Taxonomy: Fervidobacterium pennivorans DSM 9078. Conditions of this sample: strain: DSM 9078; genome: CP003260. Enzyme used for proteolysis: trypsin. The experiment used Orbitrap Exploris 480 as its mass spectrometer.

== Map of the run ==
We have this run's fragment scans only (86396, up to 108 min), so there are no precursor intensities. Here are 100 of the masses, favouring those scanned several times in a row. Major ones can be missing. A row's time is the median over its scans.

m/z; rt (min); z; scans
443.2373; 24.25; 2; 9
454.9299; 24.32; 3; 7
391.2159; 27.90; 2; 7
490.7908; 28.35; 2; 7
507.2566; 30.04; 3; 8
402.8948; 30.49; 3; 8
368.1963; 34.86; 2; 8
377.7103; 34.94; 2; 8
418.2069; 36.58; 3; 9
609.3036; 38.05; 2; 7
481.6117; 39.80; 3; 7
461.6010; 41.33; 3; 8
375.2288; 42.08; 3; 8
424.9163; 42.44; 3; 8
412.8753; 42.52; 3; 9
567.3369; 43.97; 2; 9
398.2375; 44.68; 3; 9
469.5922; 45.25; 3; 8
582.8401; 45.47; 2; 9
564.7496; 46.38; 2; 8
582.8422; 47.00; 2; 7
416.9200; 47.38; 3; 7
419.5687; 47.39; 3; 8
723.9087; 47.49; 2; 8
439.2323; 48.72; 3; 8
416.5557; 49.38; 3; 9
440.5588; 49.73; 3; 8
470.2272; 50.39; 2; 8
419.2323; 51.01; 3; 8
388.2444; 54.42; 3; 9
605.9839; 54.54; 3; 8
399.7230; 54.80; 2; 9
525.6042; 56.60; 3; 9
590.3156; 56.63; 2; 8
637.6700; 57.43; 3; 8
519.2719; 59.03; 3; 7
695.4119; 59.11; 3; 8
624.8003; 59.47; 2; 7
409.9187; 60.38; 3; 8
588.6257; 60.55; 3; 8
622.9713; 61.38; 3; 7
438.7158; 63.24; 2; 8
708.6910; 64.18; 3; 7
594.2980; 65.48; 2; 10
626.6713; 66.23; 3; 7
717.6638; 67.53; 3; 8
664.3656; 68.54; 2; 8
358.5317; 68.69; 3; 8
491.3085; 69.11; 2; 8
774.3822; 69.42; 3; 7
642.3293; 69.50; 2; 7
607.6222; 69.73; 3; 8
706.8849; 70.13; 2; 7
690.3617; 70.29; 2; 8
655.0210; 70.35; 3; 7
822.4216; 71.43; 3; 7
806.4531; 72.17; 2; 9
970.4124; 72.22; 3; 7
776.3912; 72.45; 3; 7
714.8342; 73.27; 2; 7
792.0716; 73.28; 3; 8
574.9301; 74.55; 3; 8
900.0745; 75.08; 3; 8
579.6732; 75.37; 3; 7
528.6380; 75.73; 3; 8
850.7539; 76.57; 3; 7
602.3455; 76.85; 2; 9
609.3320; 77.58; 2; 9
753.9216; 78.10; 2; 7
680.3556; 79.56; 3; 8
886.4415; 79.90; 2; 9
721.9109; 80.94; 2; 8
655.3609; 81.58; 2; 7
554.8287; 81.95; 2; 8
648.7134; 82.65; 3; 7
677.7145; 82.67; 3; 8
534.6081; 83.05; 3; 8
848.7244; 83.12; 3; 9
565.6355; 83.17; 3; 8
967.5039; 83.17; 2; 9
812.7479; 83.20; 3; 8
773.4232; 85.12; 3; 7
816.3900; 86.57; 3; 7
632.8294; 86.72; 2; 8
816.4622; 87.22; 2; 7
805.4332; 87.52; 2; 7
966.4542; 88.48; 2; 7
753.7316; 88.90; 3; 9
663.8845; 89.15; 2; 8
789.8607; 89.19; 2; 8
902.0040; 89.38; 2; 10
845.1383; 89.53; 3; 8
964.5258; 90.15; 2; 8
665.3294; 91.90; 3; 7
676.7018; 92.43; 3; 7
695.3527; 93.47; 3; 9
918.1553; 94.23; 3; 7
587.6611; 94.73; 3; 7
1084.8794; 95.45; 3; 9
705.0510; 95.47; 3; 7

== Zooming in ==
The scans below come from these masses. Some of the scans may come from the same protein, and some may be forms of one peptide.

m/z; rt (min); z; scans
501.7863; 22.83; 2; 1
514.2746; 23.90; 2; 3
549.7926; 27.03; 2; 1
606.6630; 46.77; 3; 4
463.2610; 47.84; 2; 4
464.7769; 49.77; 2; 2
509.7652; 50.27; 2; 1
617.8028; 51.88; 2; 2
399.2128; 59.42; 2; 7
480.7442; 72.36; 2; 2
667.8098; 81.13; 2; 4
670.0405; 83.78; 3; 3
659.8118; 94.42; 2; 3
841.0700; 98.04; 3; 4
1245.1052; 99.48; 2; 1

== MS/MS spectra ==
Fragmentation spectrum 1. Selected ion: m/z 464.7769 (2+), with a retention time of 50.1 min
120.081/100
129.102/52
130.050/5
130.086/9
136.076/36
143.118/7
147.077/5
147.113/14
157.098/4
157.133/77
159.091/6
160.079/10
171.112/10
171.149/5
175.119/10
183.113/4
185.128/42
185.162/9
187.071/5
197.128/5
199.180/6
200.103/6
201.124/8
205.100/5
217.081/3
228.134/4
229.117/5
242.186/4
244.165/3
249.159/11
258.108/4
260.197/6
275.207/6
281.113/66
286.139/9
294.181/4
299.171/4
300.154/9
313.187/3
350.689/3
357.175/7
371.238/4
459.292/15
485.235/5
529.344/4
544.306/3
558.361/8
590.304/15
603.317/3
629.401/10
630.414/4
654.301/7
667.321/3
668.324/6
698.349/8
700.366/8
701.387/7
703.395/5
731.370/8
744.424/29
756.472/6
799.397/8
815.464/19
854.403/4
Top hit: LADAVAQIK
Conf.: 99%
Source protein: Maltose-binding periplasmic protein (Ferpe_0984, H9UC51)
Fragment ions:
129.10: y(1)-H2O
130.09: y(1)-NH3
147.11: y(1)
157.13: a(2)
185.13: b(2)
242.19: y(2)-H2O
258.11: ADA internal
260.20: y(2)
286.14: DAV internal
299.17: VAQ internal
300.15: b(3)
313.19: AQI internal
357.18: ADAV internal
459.29: y(4)
558.36: y(5)
629.40: y(6)
744.42: y(7)
815.46: y(8)

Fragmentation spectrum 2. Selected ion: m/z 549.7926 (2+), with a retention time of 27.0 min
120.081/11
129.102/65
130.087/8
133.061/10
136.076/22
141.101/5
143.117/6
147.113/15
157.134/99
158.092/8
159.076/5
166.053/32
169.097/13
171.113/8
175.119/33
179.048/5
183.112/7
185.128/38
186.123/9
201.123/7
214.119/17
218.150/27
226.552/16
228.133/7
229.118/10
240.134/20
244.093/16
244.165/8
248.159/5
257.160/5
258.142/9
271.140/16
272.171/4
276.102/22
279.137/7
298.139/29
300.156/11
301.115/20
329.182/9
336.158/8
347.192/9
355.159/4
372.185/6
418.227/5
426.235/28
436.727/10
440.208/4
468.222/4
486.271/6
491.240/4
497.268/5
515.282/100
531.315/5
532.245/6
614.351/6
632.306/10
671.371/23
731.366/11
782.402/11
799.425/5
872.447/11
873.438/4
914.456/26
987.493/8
Top hit: ALDQGVPAEKA
Conf.: 99%
Source protein: Maltose-binding periplasmic protein (Ferpe_0984, H9UC51)
Fragment ions:
157.13: a(2)
185.13: b(2)
201.12: y(2)-NH3
218.15: y(2)
258.14: y(5)^2
298.14: PAE internal
300.16: b(3)
301.12: DQG internal
329.18: y(3)-H2O
347.19: y(3)
418.23: y(4)
426.24: PAEK internal
497.27: y(5)-H2O
515.28: y(5)
614.35: y(6)
671.37: y(7)
782.40: y(8)-NH3
799.43: y(8)
914.46: y(9)

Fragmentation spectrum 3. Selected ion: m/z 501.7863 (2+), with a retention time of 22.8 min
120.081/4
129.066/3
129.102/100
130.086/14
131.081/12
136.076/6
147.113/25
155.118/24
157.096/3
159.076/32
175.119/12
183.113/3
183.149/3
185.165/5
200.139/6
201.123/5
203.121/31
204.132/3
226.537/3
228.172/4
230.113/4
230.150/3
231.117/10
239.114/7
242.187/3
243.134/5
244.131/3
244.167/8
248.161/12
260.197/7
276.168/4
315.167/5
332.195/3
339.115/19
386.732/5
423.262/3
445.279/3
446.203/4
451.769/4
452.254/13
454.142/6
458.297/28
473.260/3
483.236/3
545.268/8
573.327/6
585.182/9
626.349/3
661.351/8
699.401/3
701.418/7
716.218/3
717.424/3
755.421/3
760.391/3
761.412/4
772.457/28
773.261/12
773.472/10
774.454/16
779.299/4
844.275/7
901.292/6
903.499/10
Top hit: VMAKDPLTK
Conf.: 99%
Source protein: Maltose-binding periplasmic protein (Ferpe_0984, H9UC51)
Fragment ions:
129.10: y(1)-H2O
130.09: y(1)-NH3
147.11: y(1)
203.12: a(2)
230.15: y(2)-H2O
231.12: b(2)
248.16: y(2)
315.17: AKD internal
386.73: y(7)^2
452.25: y(8)^2
458.30: y(4)
573.33: y(5)
701.42: y(6)
755.42: b(7)
772.46: y(7)
903.50: y(8)

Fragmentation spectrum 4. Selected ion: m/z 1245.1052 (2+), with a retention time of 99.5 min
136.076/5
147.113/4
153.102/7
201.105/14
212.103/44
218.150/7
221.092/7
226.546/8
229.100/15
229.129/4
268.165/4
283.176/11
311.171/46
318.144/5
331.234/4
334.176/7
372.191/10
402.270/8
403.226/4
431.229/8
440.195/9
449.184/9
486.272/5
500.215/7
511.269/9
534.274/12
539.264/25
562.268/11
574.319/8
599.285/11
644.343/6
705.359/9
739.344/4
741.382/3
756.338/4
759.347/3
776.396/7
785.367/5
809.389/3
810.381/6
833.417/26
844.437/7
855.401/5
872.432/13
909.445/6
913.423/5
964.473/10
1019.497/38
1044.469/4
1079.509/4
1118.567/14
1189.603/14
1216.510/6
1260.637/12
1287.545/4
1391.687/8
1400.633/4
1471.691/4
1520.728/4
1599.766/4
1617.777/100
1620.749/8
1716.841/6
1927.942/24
Top hit: YGLPMPNVPEMAAVWGAMGDALAK
Conf.: 99%
Source protein: Maltose-binding periplasmic protein (Ferpe_0984, H9UC51)
Fragment ions:
136.08: Y immonium
147.11: y(1)
201.11: PM-CO internal
212.10: PN internal
218.15: y(2)
221.09: b(2)
229.10: PM internal
268.17: GLP internal
311.17: PNV internal
331.23: y(3)
334.18: b(3)
402.27: y(4)
431.23: b(4)
440.20: PMPN internal
500.22: PEMAA internal
534.27: a(5)
539.26: PMPNV internal
562.27: b(5)
574.32: y(6)
599.29: PEMAAV internal
705.36: y(7)
756.34: b(7)-NH3
776.40: y(8)
809.39: y(16)^2
833.42: y(9)
844.44: a(8)
855.40: b(8)-NH3
872.43: b(8)
964.47: y(19)^2
1019.50: y(10)
1118.57: y(11)
1189.60: y(12)
1260.64: y(13)
1391.69: y(14)
1520.73: y(15)
1599.77: y(16)-H2O
1617.78: y(16)
1716.84: y(17)
1927.94: y(19)

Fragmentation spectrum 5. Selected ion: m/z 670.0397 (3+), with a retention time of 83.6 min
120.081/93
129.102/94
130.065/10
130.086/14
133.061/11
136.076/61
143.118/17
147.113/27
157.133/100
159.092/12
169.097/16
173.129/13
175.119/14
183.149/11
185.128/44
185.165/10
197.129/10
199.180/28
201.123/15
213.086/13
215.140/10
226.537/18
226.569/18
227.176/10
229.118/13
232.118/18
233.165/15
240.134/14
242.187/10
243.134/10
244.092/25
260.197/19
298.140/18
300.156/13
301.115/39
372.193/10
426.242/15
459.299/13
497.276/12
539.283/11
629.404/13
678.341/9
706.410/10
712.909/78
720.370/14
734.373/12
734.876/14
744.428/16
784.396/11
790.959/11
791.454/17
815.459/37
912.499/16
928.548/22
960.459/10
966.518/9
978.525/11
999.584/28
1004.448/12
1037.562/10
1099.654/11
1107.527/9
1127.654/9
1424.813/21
Against scan 2, this peptide measures about 909.53 Da heavier. The peaks in common include that scan's b(2) and b(3). Shifted by that mass, divided by the ion's charge: scan 2's y(5) to 1424.81 (y(14) here), y(5)^2 to 712.91 (y(14)^2 here).
Top hit: ALDQGVPAEKALADAVAQIK
Conf.: 99%
Source protein: Maltose-binding periplasmic protein (Ferpe_0984, H9UC51)
Fragment ions:
129.10: y(1)-H2O
130.09: y(1)-NH3
147.11: y(1)
157.13: a(2)
185.13: b(2)
242.19: y(2)-H2O
260.20: y(2)
298.14: PAE internal
300.16: b(3)
301.12: DQG internal
459.30: y(4)
497.28: PAEKA internal
629.40: y(6)
712.91: y(14)^2
744.43: y(7)
790.96: y(16)^2
791.45: y(16)^2+i
815.46: y(8)
912.50: y(18)^2
928.55: y(9)
999.58: y(10)
1424.81: y(14)

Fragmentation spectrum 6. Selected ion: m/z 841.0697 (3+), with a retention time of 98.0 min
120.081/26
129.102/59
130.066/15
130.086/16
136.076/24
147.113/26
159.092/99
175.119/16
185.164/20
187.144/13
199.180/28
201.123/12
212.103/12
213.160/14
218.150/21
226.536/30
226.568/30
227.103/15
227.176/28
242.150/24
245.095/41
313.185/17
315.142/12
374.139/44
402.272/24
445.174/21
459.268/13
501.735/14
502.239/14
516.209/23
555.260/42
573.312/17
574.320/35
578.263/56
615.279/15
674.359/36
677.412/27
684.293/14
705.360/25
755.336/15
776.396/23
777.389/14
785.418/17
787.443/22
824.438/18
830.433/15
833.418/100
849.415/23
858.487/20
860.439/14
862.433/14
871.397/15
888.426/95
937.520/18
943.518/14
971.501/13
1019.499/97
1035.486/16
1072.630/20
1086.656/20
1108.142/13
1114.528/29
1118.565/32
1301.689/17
Against scan 4, this peptide measures about 31.99 Da heavier. Shared peaks include that scan's y(2), y(4), y(6), y(7), y(8), y(9), y(10) and y(11).
Top hit: YGLPM(ox)PNVPEM(ox)AAVWGAMGDALAK
Conf.: 99%
Source protein: Maltose-binding periplasmic protein (Ferpe_0984, H9UC51)
Fragment ions:
129.10: y(1)-H2O
130.09: y(1)-NH3
136.08: Y immonium
147.11: y(1)
159.09: W immonium
201.12: y(2)-NH3
212.10: PN internal
218.15: y(2)
227.10: PE internal
242.15: AAV internal
245.10: PM(ox) internal
374.14: PEM(ox) internal
402.27: y(4)
445.17: PEM(ox)A internal
501.74: y(10)-NH3^2
502.24: y(10)-NH3^2+i
516.21: PEM(ox)AA internal
555.26: PM(ox)PNV internal
574.32: y(6)
578.26: b(5)
615.28: PEM(ox)AAV internal
705.36: y(7)
776.40: y(8)
833.42: y(9)
860.44: a(8)
871.40: b(8)-NH3
888.43: b(8)
1019.50: y(10)
1114.53: b(10)
1118.57: y(11)

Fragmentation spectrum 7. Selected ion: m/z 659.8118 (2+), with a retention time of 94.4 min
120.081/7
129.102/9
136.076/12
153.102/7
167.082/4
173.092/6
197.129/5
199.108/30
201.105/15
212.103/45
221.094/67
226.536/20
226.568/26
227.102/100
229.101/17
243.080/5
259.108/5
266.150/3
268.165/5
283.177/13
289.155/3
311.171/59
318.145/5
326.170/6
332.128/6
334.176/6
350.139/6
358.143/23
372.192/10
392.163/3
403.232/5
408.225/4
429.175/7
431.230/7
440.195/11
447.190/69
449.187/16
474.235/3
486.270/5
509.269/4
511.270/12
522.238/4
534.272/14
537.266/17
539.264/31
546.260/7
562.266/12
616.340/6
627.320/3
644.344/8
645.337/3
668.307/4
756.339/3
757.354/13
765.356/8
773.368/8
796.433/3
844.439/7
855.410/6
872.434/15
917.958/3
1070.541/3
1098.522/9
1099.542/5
Against scan 4, the neutral mass is about 1170.59 Da lighter. Recurring here: scan 4's b(2), b(3), b(4), b(5) and b(8). Moved by the same mass: that scan's y(15) to 350.14 (y(3) here), y(16) to 447.19 (y(4) here), y(17) to 546.26 (y(5) here), y(19) to 757.35 (y(7) here).
Top hit: YGLPMPNVPEMA
Conf.: 99%
Source protein: Maltose-binding periplasmic protein (Ferpe_0984, H9UC51)
Fragment ions:
136.08: Y immonium
221.09: b(2)
268.17: GLP internal
311.17: PNV internal
326.17: VPE internal
332.13: y(3)-H2O
334.18: b(3)
350.14: y(3)
358.14: PEM internal
403.23: a(4)
408.23: PNVP internal
429.18: y(4)-H2O
431.23: b(4)
440.20: PMPN internal
447.19: y(4)
534.27: a(5)
537.27: PNVPE internal
539.26: PMPNV internal
546.26: y(5)
562.27: b(5)
668.31: PNVPEM internal
756.34: b(7)-NH3
757.35: y(7)
773.37: b(7)
844.44: a(8)
855.41: b(8)-NH3
872.43: b(8)
1070.54: a(10)
1098.52: b(10)

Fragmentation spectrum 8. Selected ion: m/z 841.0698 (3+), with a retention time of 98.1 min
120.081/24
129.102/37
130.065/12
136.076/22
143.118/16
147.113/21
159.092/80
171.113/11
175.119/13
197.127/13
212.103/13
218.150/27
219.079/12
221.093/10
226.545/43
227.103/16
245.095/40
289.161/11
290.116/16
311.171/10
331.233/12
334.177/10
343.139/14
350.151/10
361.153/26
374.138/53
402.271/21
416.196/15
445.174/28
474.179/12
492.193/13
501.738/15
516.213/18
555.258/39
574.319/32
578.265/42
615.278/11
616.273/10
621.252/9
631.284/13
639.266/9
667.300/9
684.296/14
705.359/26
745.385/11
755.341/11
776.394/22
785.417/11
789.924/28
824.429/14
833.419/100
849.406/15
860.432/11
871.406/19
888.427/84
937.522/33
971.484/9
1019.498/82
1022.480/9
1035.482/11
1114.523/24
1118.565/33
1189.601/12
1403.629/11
Same precursor as scan 6 and at about the same time. The peaks in common include that scan's y(2), y(4), y(6), y(7), y(8), y(9), y(10) and y(11).
Top hit: YGLPM(ox)PNVPEM(ox)AAVWGAMGDALAK
Conf.: 99%
Source protein: Maltose-binding periplasmic protein (Ferpe_0984, H9UC51)
Fragment ions:
129.10: y(1)-H2O
136.08: Y immonium
143.12: GL-CO internal
147.11: y(1)
159.09: W immonium
171.11: GL internal
197.13: VP internal
212.10: PN internal
218.15: y(2)
219.08: M(ox)A internal
221.09: b(2)
227.10: PE internal
245.10: PM(ox) internal
290.12: M(ox)AA internal
311.17: PNV internal
331.23: y(3)
334.18: b(3)
374.14: PEM(ox) internal
402.27: y(4)
445.17: PEM(ox)A internal
501.74: y(10)-NH3^2
516.21: PEM(ox)AA internal
555.26: PM(ox)PNV internal
574.32: y(6)
578.27: b(5)
615.28: PEM(ox)AAV internal
705.36: y(7)
776.39: y(8)
824.43: b(8)-CH4SO
833.42: y(9)
860.43: a(8)
871.41: b(8)-NH3
888.43: b(8)
1019.50: y(10)
1114.52: b(10)
1118.57: y(11)
1189.60: y(12)
1403.63: b(13)

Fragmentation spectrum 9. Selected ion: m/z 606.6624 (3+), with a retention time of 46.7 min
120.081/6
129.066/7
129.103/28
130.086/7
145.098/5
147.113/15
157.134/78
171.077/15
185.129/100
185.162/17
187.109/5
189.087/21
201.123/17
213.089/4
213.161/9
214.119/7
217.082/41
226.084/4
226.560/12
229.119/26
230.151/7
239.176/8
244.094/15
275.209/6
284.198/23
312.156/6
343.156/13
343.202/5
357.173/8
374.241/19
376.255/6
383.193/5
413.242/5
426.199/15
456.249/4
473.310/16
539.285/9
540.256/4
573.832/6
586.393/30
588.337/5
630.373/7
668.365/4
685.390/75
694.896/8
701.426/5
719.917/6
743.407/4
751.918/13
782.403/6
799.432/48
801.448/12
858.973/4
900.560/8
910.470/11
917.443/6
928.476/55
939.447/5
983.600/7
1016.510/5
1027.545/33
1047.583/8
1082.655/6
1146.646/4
Top hit: TDVNELVM(ox)AKDPLTKK
Conf.: 99%
Source protein: Maltose-binding periplasmic protein (Ferpe_0984, H9UC51)
Fragment ions:
129.10: y(1)-H2O
130.09: y(1)-NH3
147.11: y(1)
189.09: a(2)
217.08: b(2)
275.21: y(2)
376.26: y(3)
456.25: VNEL internal
573.83: y(10)^2
586.39: y(5)
630.37: y(11)^2
694.90: y(12)^2
701.43: y(6)
719.92: y(13)-CH4SO^2
743.41: y(13)-NH3^2
751.92: y(13)^2
801.45: y(14)^2
858.97: y(15)^2
900.56: y(8)
1047.58: y(9)
1082.66: y(10)-CH4SO
1146.65: y(10)
Likely interfering peptide: ALVENPDVNIK [z=2] - b(2) 185.13, b(3) 284.20, y(3) 374.24, b(4) 413.24, y(4) 473.31, y(5) 588.34, y(6) 685.39, y(7) 799.43, y(8) 928.48, y(9) 1027.55

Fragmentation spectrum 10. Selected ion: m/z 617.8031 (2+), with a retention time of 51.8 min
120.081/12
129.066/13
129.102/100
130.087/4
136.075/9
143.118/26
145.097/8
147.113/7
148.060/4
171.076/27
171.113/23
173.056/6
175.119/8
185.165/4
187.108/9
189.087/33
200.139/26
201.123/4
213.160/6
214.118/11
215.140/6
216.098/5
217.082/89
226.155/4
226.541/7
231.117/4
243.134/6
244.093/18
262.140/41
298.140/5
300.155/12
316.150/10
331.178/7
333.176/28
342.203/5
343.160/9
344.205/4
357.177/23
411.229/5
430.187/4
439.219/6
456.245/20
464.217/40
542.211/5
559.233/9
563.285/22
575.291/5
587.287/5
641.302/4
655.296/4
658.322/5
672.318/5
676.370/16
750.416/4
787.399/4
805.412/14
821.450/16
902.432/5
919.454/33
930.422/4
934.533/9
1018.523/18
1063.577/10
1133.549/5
Relative to scan 9, the neutral mass is about 583.37 Da lighter. Recurring here: scan 9's b(2). Shifted by that mass: scan 9's y(9) to 464.22 (y(4) here), y(10) to 563.29 (y(5) here).
Top hit: TDVNELVMAKD
Conf.: 99%
Source protein: Maltose-binding periplasmic protein (Ferpe_0984, H9UC51)
Fragment ions:
185.17: LV-CO internal
189.09: a(2)
200.14: AK internal
213.16: LV internal
214.12: VN internal
215.14: EL-CO internal
216.10: NE-CO internal
217.08: b(2)
231.12: VM internal
243.13: EL internal
244.09: NE internal
262.14: y(2)
298.14: b(3)-H2O
316.15: b(3)
331.18: MAK internal
333.18: y(3)
342.20: ELV internal
343.16: VNE internal
357.18: NEL internal
456.25: VNEL internal
464.22: y(4)
542.21: b(5)-NH3
559.23: b(5)
563.29: y(5)
655.30: b(6)-NH3
672.32: b(6)
676.37: y(6)
787.40: y(7)-H2O
805.41: y(7)
902.43: b(8)
919.45: y(8)
1018.52: y(9)
1133.55: y(10)

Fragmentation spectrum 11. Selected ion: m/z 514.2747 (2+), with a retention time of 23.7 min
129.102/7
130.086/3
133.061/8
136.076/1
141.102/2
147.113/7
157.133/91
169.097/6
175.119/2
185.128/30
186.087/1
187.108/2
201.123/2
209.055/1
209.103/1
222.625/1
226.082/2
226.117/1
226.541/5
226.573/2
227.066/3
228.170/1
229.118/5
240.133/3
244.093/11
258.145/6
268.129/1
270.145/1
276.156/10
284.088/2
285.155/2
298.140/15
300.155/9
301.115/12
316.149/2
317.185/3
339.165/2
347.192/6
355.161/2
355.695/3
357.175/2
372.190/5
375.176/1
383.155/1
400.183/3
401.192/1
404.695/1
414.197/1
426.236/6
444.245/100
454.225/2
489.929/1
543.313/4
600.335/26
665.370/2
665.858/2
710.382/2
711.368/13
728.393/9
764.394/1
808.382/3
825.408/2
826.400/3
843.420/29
Relative to scan 2, the neutral mass is about 71.04 Da lighter. Shared peaks include that scan's b(2) and b(3). Moved by the same mass: scan 2's y(2) to 147.11 (y(1) here), y(3) to 276.16 (y(2) here), y(4) to 347.19 (y(3) here), y(5) to 444.25 (y(4) here), y(6) to 543.31 (y(5) here).
Top hit: ALDQGVPAEK
Conf.: 99%
Source protein: Maltose-binding periplasmic protein (Ferpe_0984, H9UC51)
Fragment ions:
129.10: y(1)-H2O
130.09: y(1)-NH3
141.10: PA-CO internal
147.11: y(1)
157.13: a(2)
169.10: PA internal
185.13: b(2)
186.09: QG internal
201.12: LD-CO internal
229.12: LD internal
244.09: DQ internal
258.15: y(2)-H2O
276.16: y(2)
285.16: QGV internal
298.14: PAE internal
300.16: b(3)
301.12: DQG internal
347.19: y(3)
355.70: y(7)-H2O^2
357.18: LDQ internal
400.18: DQGV internal
414.20: LDQG internal
426.24: y(4)-H2O
444.25: y(4)
543.31: y(5)
600.34: y(6)
710.38: y(7)-H2O
711.37: y(7)-NH3
728.39: y(7)
825.41: y(8)-H2O
826.40: y(8)-NH3
843.42: y(8)

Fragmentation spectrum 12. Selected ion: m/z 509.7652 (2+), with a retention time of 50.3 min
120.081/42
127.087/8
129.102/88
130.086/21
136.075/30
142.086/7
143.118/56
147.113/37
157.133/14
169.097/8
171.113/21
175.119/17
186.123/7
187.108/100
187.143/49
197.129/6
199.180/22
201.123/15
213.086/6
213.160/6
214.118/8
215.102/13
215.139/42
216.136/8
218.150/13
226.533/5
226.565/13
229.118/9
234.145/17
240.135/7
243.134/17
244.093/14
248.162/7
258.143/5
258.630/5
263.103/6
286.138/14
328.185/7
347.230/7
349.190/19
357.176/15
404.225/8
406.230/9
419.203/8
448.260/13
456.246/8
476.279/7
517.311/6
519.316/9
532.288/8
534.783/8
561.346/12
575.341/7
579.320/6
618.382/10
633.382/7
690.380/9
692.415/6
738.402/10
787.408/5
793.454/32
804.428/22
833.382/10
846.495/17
Top hit: DVNELVMAK
Conf.: 99%
Source protein: Maltose-binding periplasmic protein (Ferpe_0984, H9UC51)
Fragment ions:
129.10: y(1)-H2O
130.09: y(1)-NH3
147.11: y(1)
187.11: a(2)
201.12: y(2)-NH3
215.10: b(2)
218.15: y(2)
349.19: y(3)
357.18: NEL internal
448.26: y(4)
456.25: VNEL internal
561.35: y(5)
690.38: y(6)
787.41: y(7)-NH3
804.43: y(7)

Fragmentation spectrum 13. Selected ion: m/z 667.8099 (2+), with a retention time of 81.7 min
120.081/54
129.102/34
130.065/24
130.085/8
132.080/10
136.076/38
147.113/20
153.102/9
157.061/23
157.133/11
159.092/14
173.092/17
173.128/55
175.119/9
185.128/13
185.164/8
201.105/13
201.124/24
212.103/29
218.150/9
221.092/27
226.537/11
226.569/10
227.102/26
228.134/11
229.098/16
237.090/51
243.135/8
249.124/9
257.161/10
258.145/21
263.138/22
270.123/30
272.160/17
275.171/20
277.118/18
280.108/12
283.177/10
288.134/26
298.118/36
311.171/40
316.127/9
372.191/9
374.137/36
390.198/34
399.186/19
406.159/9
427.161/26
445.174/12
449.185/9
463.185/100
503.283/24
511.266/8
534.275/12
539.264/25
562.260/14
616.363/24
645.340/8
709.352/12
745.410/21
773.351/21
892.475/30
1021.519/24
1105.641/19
Relative to scan 4, the neutral mass is about 1154.59 Da lighter. Shared peaks include scan 4's b(2). Moved by the same mass: that scan's y(14) to 237.09 (y(2) here), y(16) to 463.19 (y(4) here).
Top hit: YGLPMPNVPEM(ox)A
Conf.: 85%
Source protein: Maltose-binding periplasmic protein (Ferpe_0984, H9UC51)
Fragment ions:
136.08: Y immonium
173.09: y(2)-CH4SO
221.09: b(2)
237.09: y(2)
399.19: y(4)-CH4SO
445.17: y(4)-H2O
463.19: y(4)
709.35: y(7)-CH4SO

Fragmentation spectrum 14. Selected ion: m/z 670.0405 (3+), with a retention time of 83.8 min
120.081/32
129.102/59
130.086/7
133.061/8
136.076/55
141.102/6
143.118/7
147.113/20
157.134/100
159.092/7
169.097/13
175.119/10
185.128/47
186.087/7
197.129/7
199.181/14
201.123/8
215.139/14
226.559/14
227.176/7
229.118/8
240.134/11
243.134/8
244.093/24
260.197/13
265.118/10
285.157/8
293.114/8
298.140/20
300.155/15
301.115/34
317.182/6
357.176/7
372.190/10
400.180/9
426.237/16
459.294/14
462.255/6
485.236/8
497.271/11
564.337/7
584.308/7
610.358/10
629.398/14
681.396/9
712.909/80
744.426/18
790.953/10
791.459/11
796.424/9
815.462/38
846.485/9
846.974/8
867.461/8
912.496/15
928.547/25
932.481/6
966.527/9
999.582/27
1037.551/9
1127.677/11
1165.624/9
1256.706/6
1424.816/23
The same precursor as scan 5 and at about the same time. Recurring here: scan 5's y(7), y(8), y(9), y(10), y(14), y(14)^2, y(16)^2 and y(18)^2.
Top hit: ALDQGVPAEKALADAVAQIK
Conf.: 99%
Source protein: Maltose-binding periplasmic protein (Ferpe_0984, H9UC51)
Fragment ions:
129.10: y(1)-H2O
130.09: y(1)-NH3
141.10: PA-CO internal
147.11: y(1)
157.13: a(2)
169.10: PA internal
185.13: b(2)
186.09: QG internal
197.13: VP internal
201.12: LD-CO internal
229.12: LD internal
244.09: DQ internal
260.20: y(2)
285.16: QGV internal
298.14: PAE internal
300.16: b(3)
301.12: DQG internal
357.18: LDQ internal
400.18: DQGV internal
426.24: PAEK internal
459.29: y(4)
485.24: b(5)
497.27: PAEKA internal
564.34: y(11)^2
584.31: b(6)
610.36: PAEKAL internal
629.40: y(6)
712.91: y(14)^2
744.43: y(7)
790.95: y(16)^2
791.46: y(16)^2+i
815.46: y(8)
912.50: y(18)^2
928.55: y(9)
999.58: y(10)
1127.68: y(11)
1424.82: y(14)

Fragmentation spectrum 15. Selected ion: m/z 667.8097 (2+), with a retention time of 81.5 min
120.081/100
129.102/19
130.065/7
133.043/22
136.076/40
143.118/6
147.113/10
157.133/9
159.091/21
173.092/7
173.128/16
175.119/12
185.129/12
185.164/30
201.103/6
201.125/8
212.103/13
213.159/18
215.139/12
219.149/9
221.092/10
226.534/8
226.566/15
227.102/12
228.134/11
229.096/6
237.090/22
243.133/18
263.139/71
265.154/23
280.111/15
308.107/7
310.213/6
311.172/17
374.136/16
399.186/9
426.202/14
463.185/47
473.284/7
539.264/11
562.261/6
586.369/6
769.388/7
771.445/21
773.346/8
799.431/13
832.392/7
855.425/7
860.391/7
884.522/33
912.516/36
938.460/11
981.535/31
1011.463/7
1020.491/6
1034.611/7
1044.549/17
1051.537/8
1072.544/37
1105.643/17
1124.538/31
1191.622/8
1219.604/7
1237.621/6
The same precursor as scan 13 and at about the same time. Shared peaks include that scan's b(2), y(2) and y(4).
Top hit: YGLPMPNVPEM(ox)A
Conf.: 50%
Source protein: Maltose-binding periplasmic protein (Ferpe_0984, H9UC51), if the peptide is right
Fragment ions:
136.08: Y immonium
173.09: y(2)-CH4SO
221.09: b(2)
237.09: y(2)
399.19: y(4)-CH4SO
463.19: y(4)
562.26: b(5)
773.35: y(7)

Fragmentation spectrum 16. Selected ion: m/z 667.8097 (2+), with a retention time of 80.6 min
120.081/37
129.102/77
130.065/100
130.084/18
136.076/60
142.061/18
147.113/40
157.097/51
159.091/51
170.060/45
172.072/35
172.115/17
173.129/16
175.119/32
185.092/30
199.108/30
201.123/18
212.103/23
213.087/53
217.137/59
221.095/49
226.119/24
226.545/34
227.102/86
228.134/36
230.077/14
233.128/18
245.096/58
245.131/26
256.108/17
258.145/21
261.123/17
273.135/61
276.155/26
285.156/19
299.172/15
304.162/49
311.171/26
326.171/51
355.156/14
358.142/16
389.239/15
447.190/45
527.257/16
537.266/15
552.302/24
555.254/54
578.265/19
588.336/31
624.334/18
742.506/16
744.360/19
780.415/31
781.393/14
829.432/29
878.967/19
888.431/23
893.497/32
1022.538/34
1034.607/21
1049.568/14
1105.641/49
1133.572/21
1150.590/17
Compared with scan 7, this peptide measures about 16.00 Da heavier. Recurring here: that scan's b(2) and y(4). Shifted by that mass: scan 7's b(5) to 578.27, b(8) to 888.43.
Top hit: YGLPM(ox)PNVPEMA
Conf.: 55%
Source protein: Maltose-binding periplasmic protein (Ferpe_0984, H9UC51), if the peptide is right
Fragment ions:
136.08: Y immonium
221.10: b(2)
447.19: y(4)
578.27: b(5)
888.43: b(8)

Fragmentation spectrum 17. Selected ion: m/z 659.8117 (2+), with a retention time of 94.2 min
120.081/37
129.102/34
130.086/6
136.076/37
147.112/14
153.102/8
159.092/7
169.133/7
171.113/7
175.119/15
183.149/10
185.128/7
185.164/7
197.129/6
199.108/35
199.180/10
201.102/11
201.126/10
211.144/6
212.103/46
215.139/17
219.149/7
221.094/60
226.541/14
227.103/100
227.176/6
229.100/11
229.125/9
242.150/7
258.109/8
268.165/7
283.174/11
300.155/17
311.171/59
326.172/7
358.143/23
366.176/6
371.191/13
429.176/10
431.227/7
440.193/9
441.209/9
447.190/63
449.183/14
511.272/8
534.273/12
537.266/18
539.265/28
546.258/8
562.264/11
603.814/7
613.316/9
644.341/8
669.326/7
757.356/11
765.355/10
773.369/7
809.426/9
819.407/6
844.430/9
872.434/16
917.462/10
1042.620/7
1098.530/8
The same precursor as scan 7 and at about the same time. Recurring here: that scan's b(4), b(5), b(7), b(8), b(10), y(4), y(5) and y(7).
Top hit: YGLPMPNVPEMA
Conf.: 99%
Source protein: Maltose-binding periplasmic protein (Ferpe_0984, H9UC51)
Fragment ions:
136.08: Y immonium
221.09: b(2)
268.17: GLP internal
311.17: PNV internal
326.17: VPE internal
358.14: PEM internal
429.18: y(4)-H2O
431.23: b(4)
447.19: y(4)
534.27: a(5)
537.27: PNVPE internal
539.27: PMPNV internal
546.26: y(5)
562.26: b(5)
757.36: y(7)
773.37: b(7)
872.43: b(8)
1098.53: b(10)

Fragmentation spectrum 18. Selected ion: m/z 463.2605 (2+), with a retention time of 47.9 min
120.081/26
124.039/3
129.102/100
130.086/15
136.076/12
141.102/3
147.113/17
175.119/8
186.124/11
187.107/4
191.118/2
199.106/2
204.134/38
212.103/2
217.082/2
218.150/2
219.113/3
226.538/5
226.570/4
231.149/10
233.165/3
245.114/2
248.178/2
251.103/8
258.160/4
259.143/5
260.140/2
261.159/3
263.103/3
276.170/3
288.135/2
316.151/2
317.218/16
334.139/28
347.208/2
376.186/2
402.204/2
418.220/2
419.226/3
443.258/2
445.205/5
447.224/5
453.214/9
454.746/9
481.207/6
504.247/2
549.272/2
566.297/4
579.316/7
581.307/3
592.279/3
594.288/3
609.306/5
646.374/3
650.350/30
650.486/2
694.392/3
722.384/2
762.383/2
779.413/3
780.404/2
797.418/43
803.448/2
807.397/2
Top hit: KFADFLGK
Conf.: 99%
Source protein: Maltose-binding periplasmic protein (Ferpe_0984, H9UC51)
Fragment ions:
120.08: F immonium
129.10: y(1)-H2O
130.09: y(1)-NH3
147.11: y(1)
186.12: y(2)-H2O
187.11: y(2)-NH3
191.12: FA-CO internal
204.13: y(2)
219.11: FA internal
233.17: FL-CO internal
248.18: a(2)
258.16: b(2)-H2O
259.14: b(2)-NH3
261.16: FL internal
263.10: DF internal
276.17: b(2)
317.22: y(3)
334.14: FAD internal
347.21: b(3)
376.19: DFL internal
445.21: b(4)-NH3
447.22: ADFL internal
454.75: precursor-NH3^2
481.21: FADF internal
579.32: y(5)
581.31: a(5)
592.28: b(5)-NH3
609.31: b(5)
650.35: y(6)
694.39: a(6)
722.38: b(6)
762.38: b(7)-NH3
779.41: b(7)
797.42: y(7)

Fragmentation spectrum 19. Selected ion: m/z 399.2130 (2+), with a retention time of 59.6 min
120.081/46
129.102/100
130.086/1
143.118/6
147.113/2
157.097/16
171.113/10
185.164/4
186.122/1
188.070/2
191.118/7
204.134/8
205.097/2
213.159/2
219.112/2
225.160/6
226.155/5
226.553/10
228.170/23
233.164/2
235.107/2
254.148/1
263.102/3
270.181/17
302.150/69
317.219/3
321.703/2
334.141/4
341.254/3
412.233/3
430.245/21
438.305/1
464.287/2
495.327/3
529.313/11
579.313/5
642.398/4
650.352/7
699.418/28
Relative to scan 18, the neutral mass is about 128.09 Da lighter. Recurring here: that scan's y(1), y(2), y(3), y(5) and y(6). Moved by the same mass: scan 18's b(3) to 219.11 (b(2) here).
Top hit: FADFLGK
Conf.: 99%
Source protein: Maltose-binding periplasmic protein (Ferpe_0984, H9UC51)
Fragment ions:
120.08: F immonium
129.10: y(1)-H2O
130.09: y(1)-NH3
147.11: y(1)
186.12: y(2)-H2O
191.12: a(2)
204.13: y(2)
219.11: b(2)
317.22: y(3)
334.14: b(3)
464.29: y(4)
579.31: y(5)
650.35: y(6)

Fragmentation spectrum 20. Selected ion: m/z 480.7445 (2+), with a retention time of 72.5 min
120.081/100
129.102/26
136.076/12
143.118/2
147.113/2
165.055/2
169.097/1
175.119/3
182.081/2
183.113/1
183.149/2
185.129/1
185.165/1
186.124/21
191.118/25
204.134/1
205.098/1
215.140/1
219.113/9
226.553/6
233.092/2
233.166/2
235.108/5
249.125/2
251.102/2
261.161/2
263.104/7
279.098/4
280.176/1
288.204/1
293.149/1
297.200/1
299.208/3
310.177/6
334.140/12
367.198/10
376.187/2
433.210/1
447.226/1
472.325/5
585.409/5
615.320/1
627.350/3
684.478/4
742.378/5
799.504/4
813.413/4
Relative to scan 19, the neutral mass is about 163.06 Da heavier. Shared peaks include scan 19's b(2) and b(3). Shifted by that mass: scan 19's y(1) to 310.18 (y(2) here), y(2) to 367.20 (y(3) here), y(4) to 627.35 (y(5) here), y(5) to 742.38 (y(6) here), y(6) to 813.41 (y(7) here).
Top hit: FADFLGKY
Conf.: 99%
Source protein: Maltose-binding periplasmic protein (Ferpe_0984, H9UC51)
Fragment ions:
120.08: F immonium
136.08: Y immonium
182.08: y(1)
186.12: GK internal
191.12: a(2)
219.11: b(2)
233.17: FL-CO internal
235.11: DF-CO internal
261.16: FL internal
263.10: DF internal
293.15: y(2)-NH3
299.21: LGK internal
310.18: y(2)
334.14: b(3)
367.20: y(3)
376.19: DFL internal
433.21: DFLG internal
447.23: ADFL internal
627.35: y(5)
742.38: y(6)
813.41: y(7)

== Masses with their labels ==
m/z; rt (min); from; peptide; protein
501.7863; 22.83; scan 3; VMAKDPLTK; Maltose-binding periplasmic protein (H9UC51)
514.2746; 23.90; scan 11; ALDQGVPAEK; Maltose-binding periplasmic protein (H9UC51)
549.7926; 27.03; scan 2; ALDQGVPAEKA; Maltose-binding periplasmic protein (H9UC51)
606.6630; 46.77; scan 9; TDVNELVM(ox)AKDPLTKK; Maltose-binding periplasmic protein (H9UC51)
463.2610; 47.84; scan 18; KFADFLGK; Maltose-binding periplasmic protein (H9UC51)
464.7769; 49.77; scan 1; LADAVAQIK; Maltose-binding periplasmic protein (H9UC51)
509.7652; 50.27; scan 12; DVNELVMAK; Maltose-binding periplasmic protein (H9UC51)
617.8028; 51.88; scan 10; TDVNELVMAKD; Maltose-binding periplasmic protein (H9UC51)
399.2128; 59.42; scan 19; FADFLGK; Maltose-binding periplasmic protein (H9UC51)
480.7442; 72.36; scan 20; FADFLGKY; Maltose-binding periplasmic protein (H9UC51)
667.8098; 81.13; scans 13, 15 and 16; YGLPMPNVPEM(ox)A; Maltose-binding periplasmic protein (H9UC51)
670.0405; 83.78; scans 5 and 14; ALDQGVPAEKALADAVAQIK; Maltose-binding periplasmic protein (H9UC51)
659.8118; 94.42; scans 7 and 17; YGLPMPNVPEMA; Maltose-binding periplasmic protein (H9UC51)
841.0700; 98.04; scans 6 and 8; YGLPM(ox)PNVPEM(ox)AAVWGAMGDALAK; Maltose-binding periplasmic protein (H9UC51)
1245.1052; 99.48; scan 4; YGLPMPNVPEMAAVWGAMGDALAK; Maltose-binding periplasmic protein (H9UC51)

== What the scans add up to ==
- Scans 1, 2, 3, 4, 5, 6, 7, 8, 9, 10, 11, 12, 13, 14, 17, 18, 19 and 20: 13 peptides of Maltose-binding periplasmic protein (Ferpe_0984, H9UC51). These scans cover residues 325-391 of its 395 residues. Scans 15 and 16 may belong here too.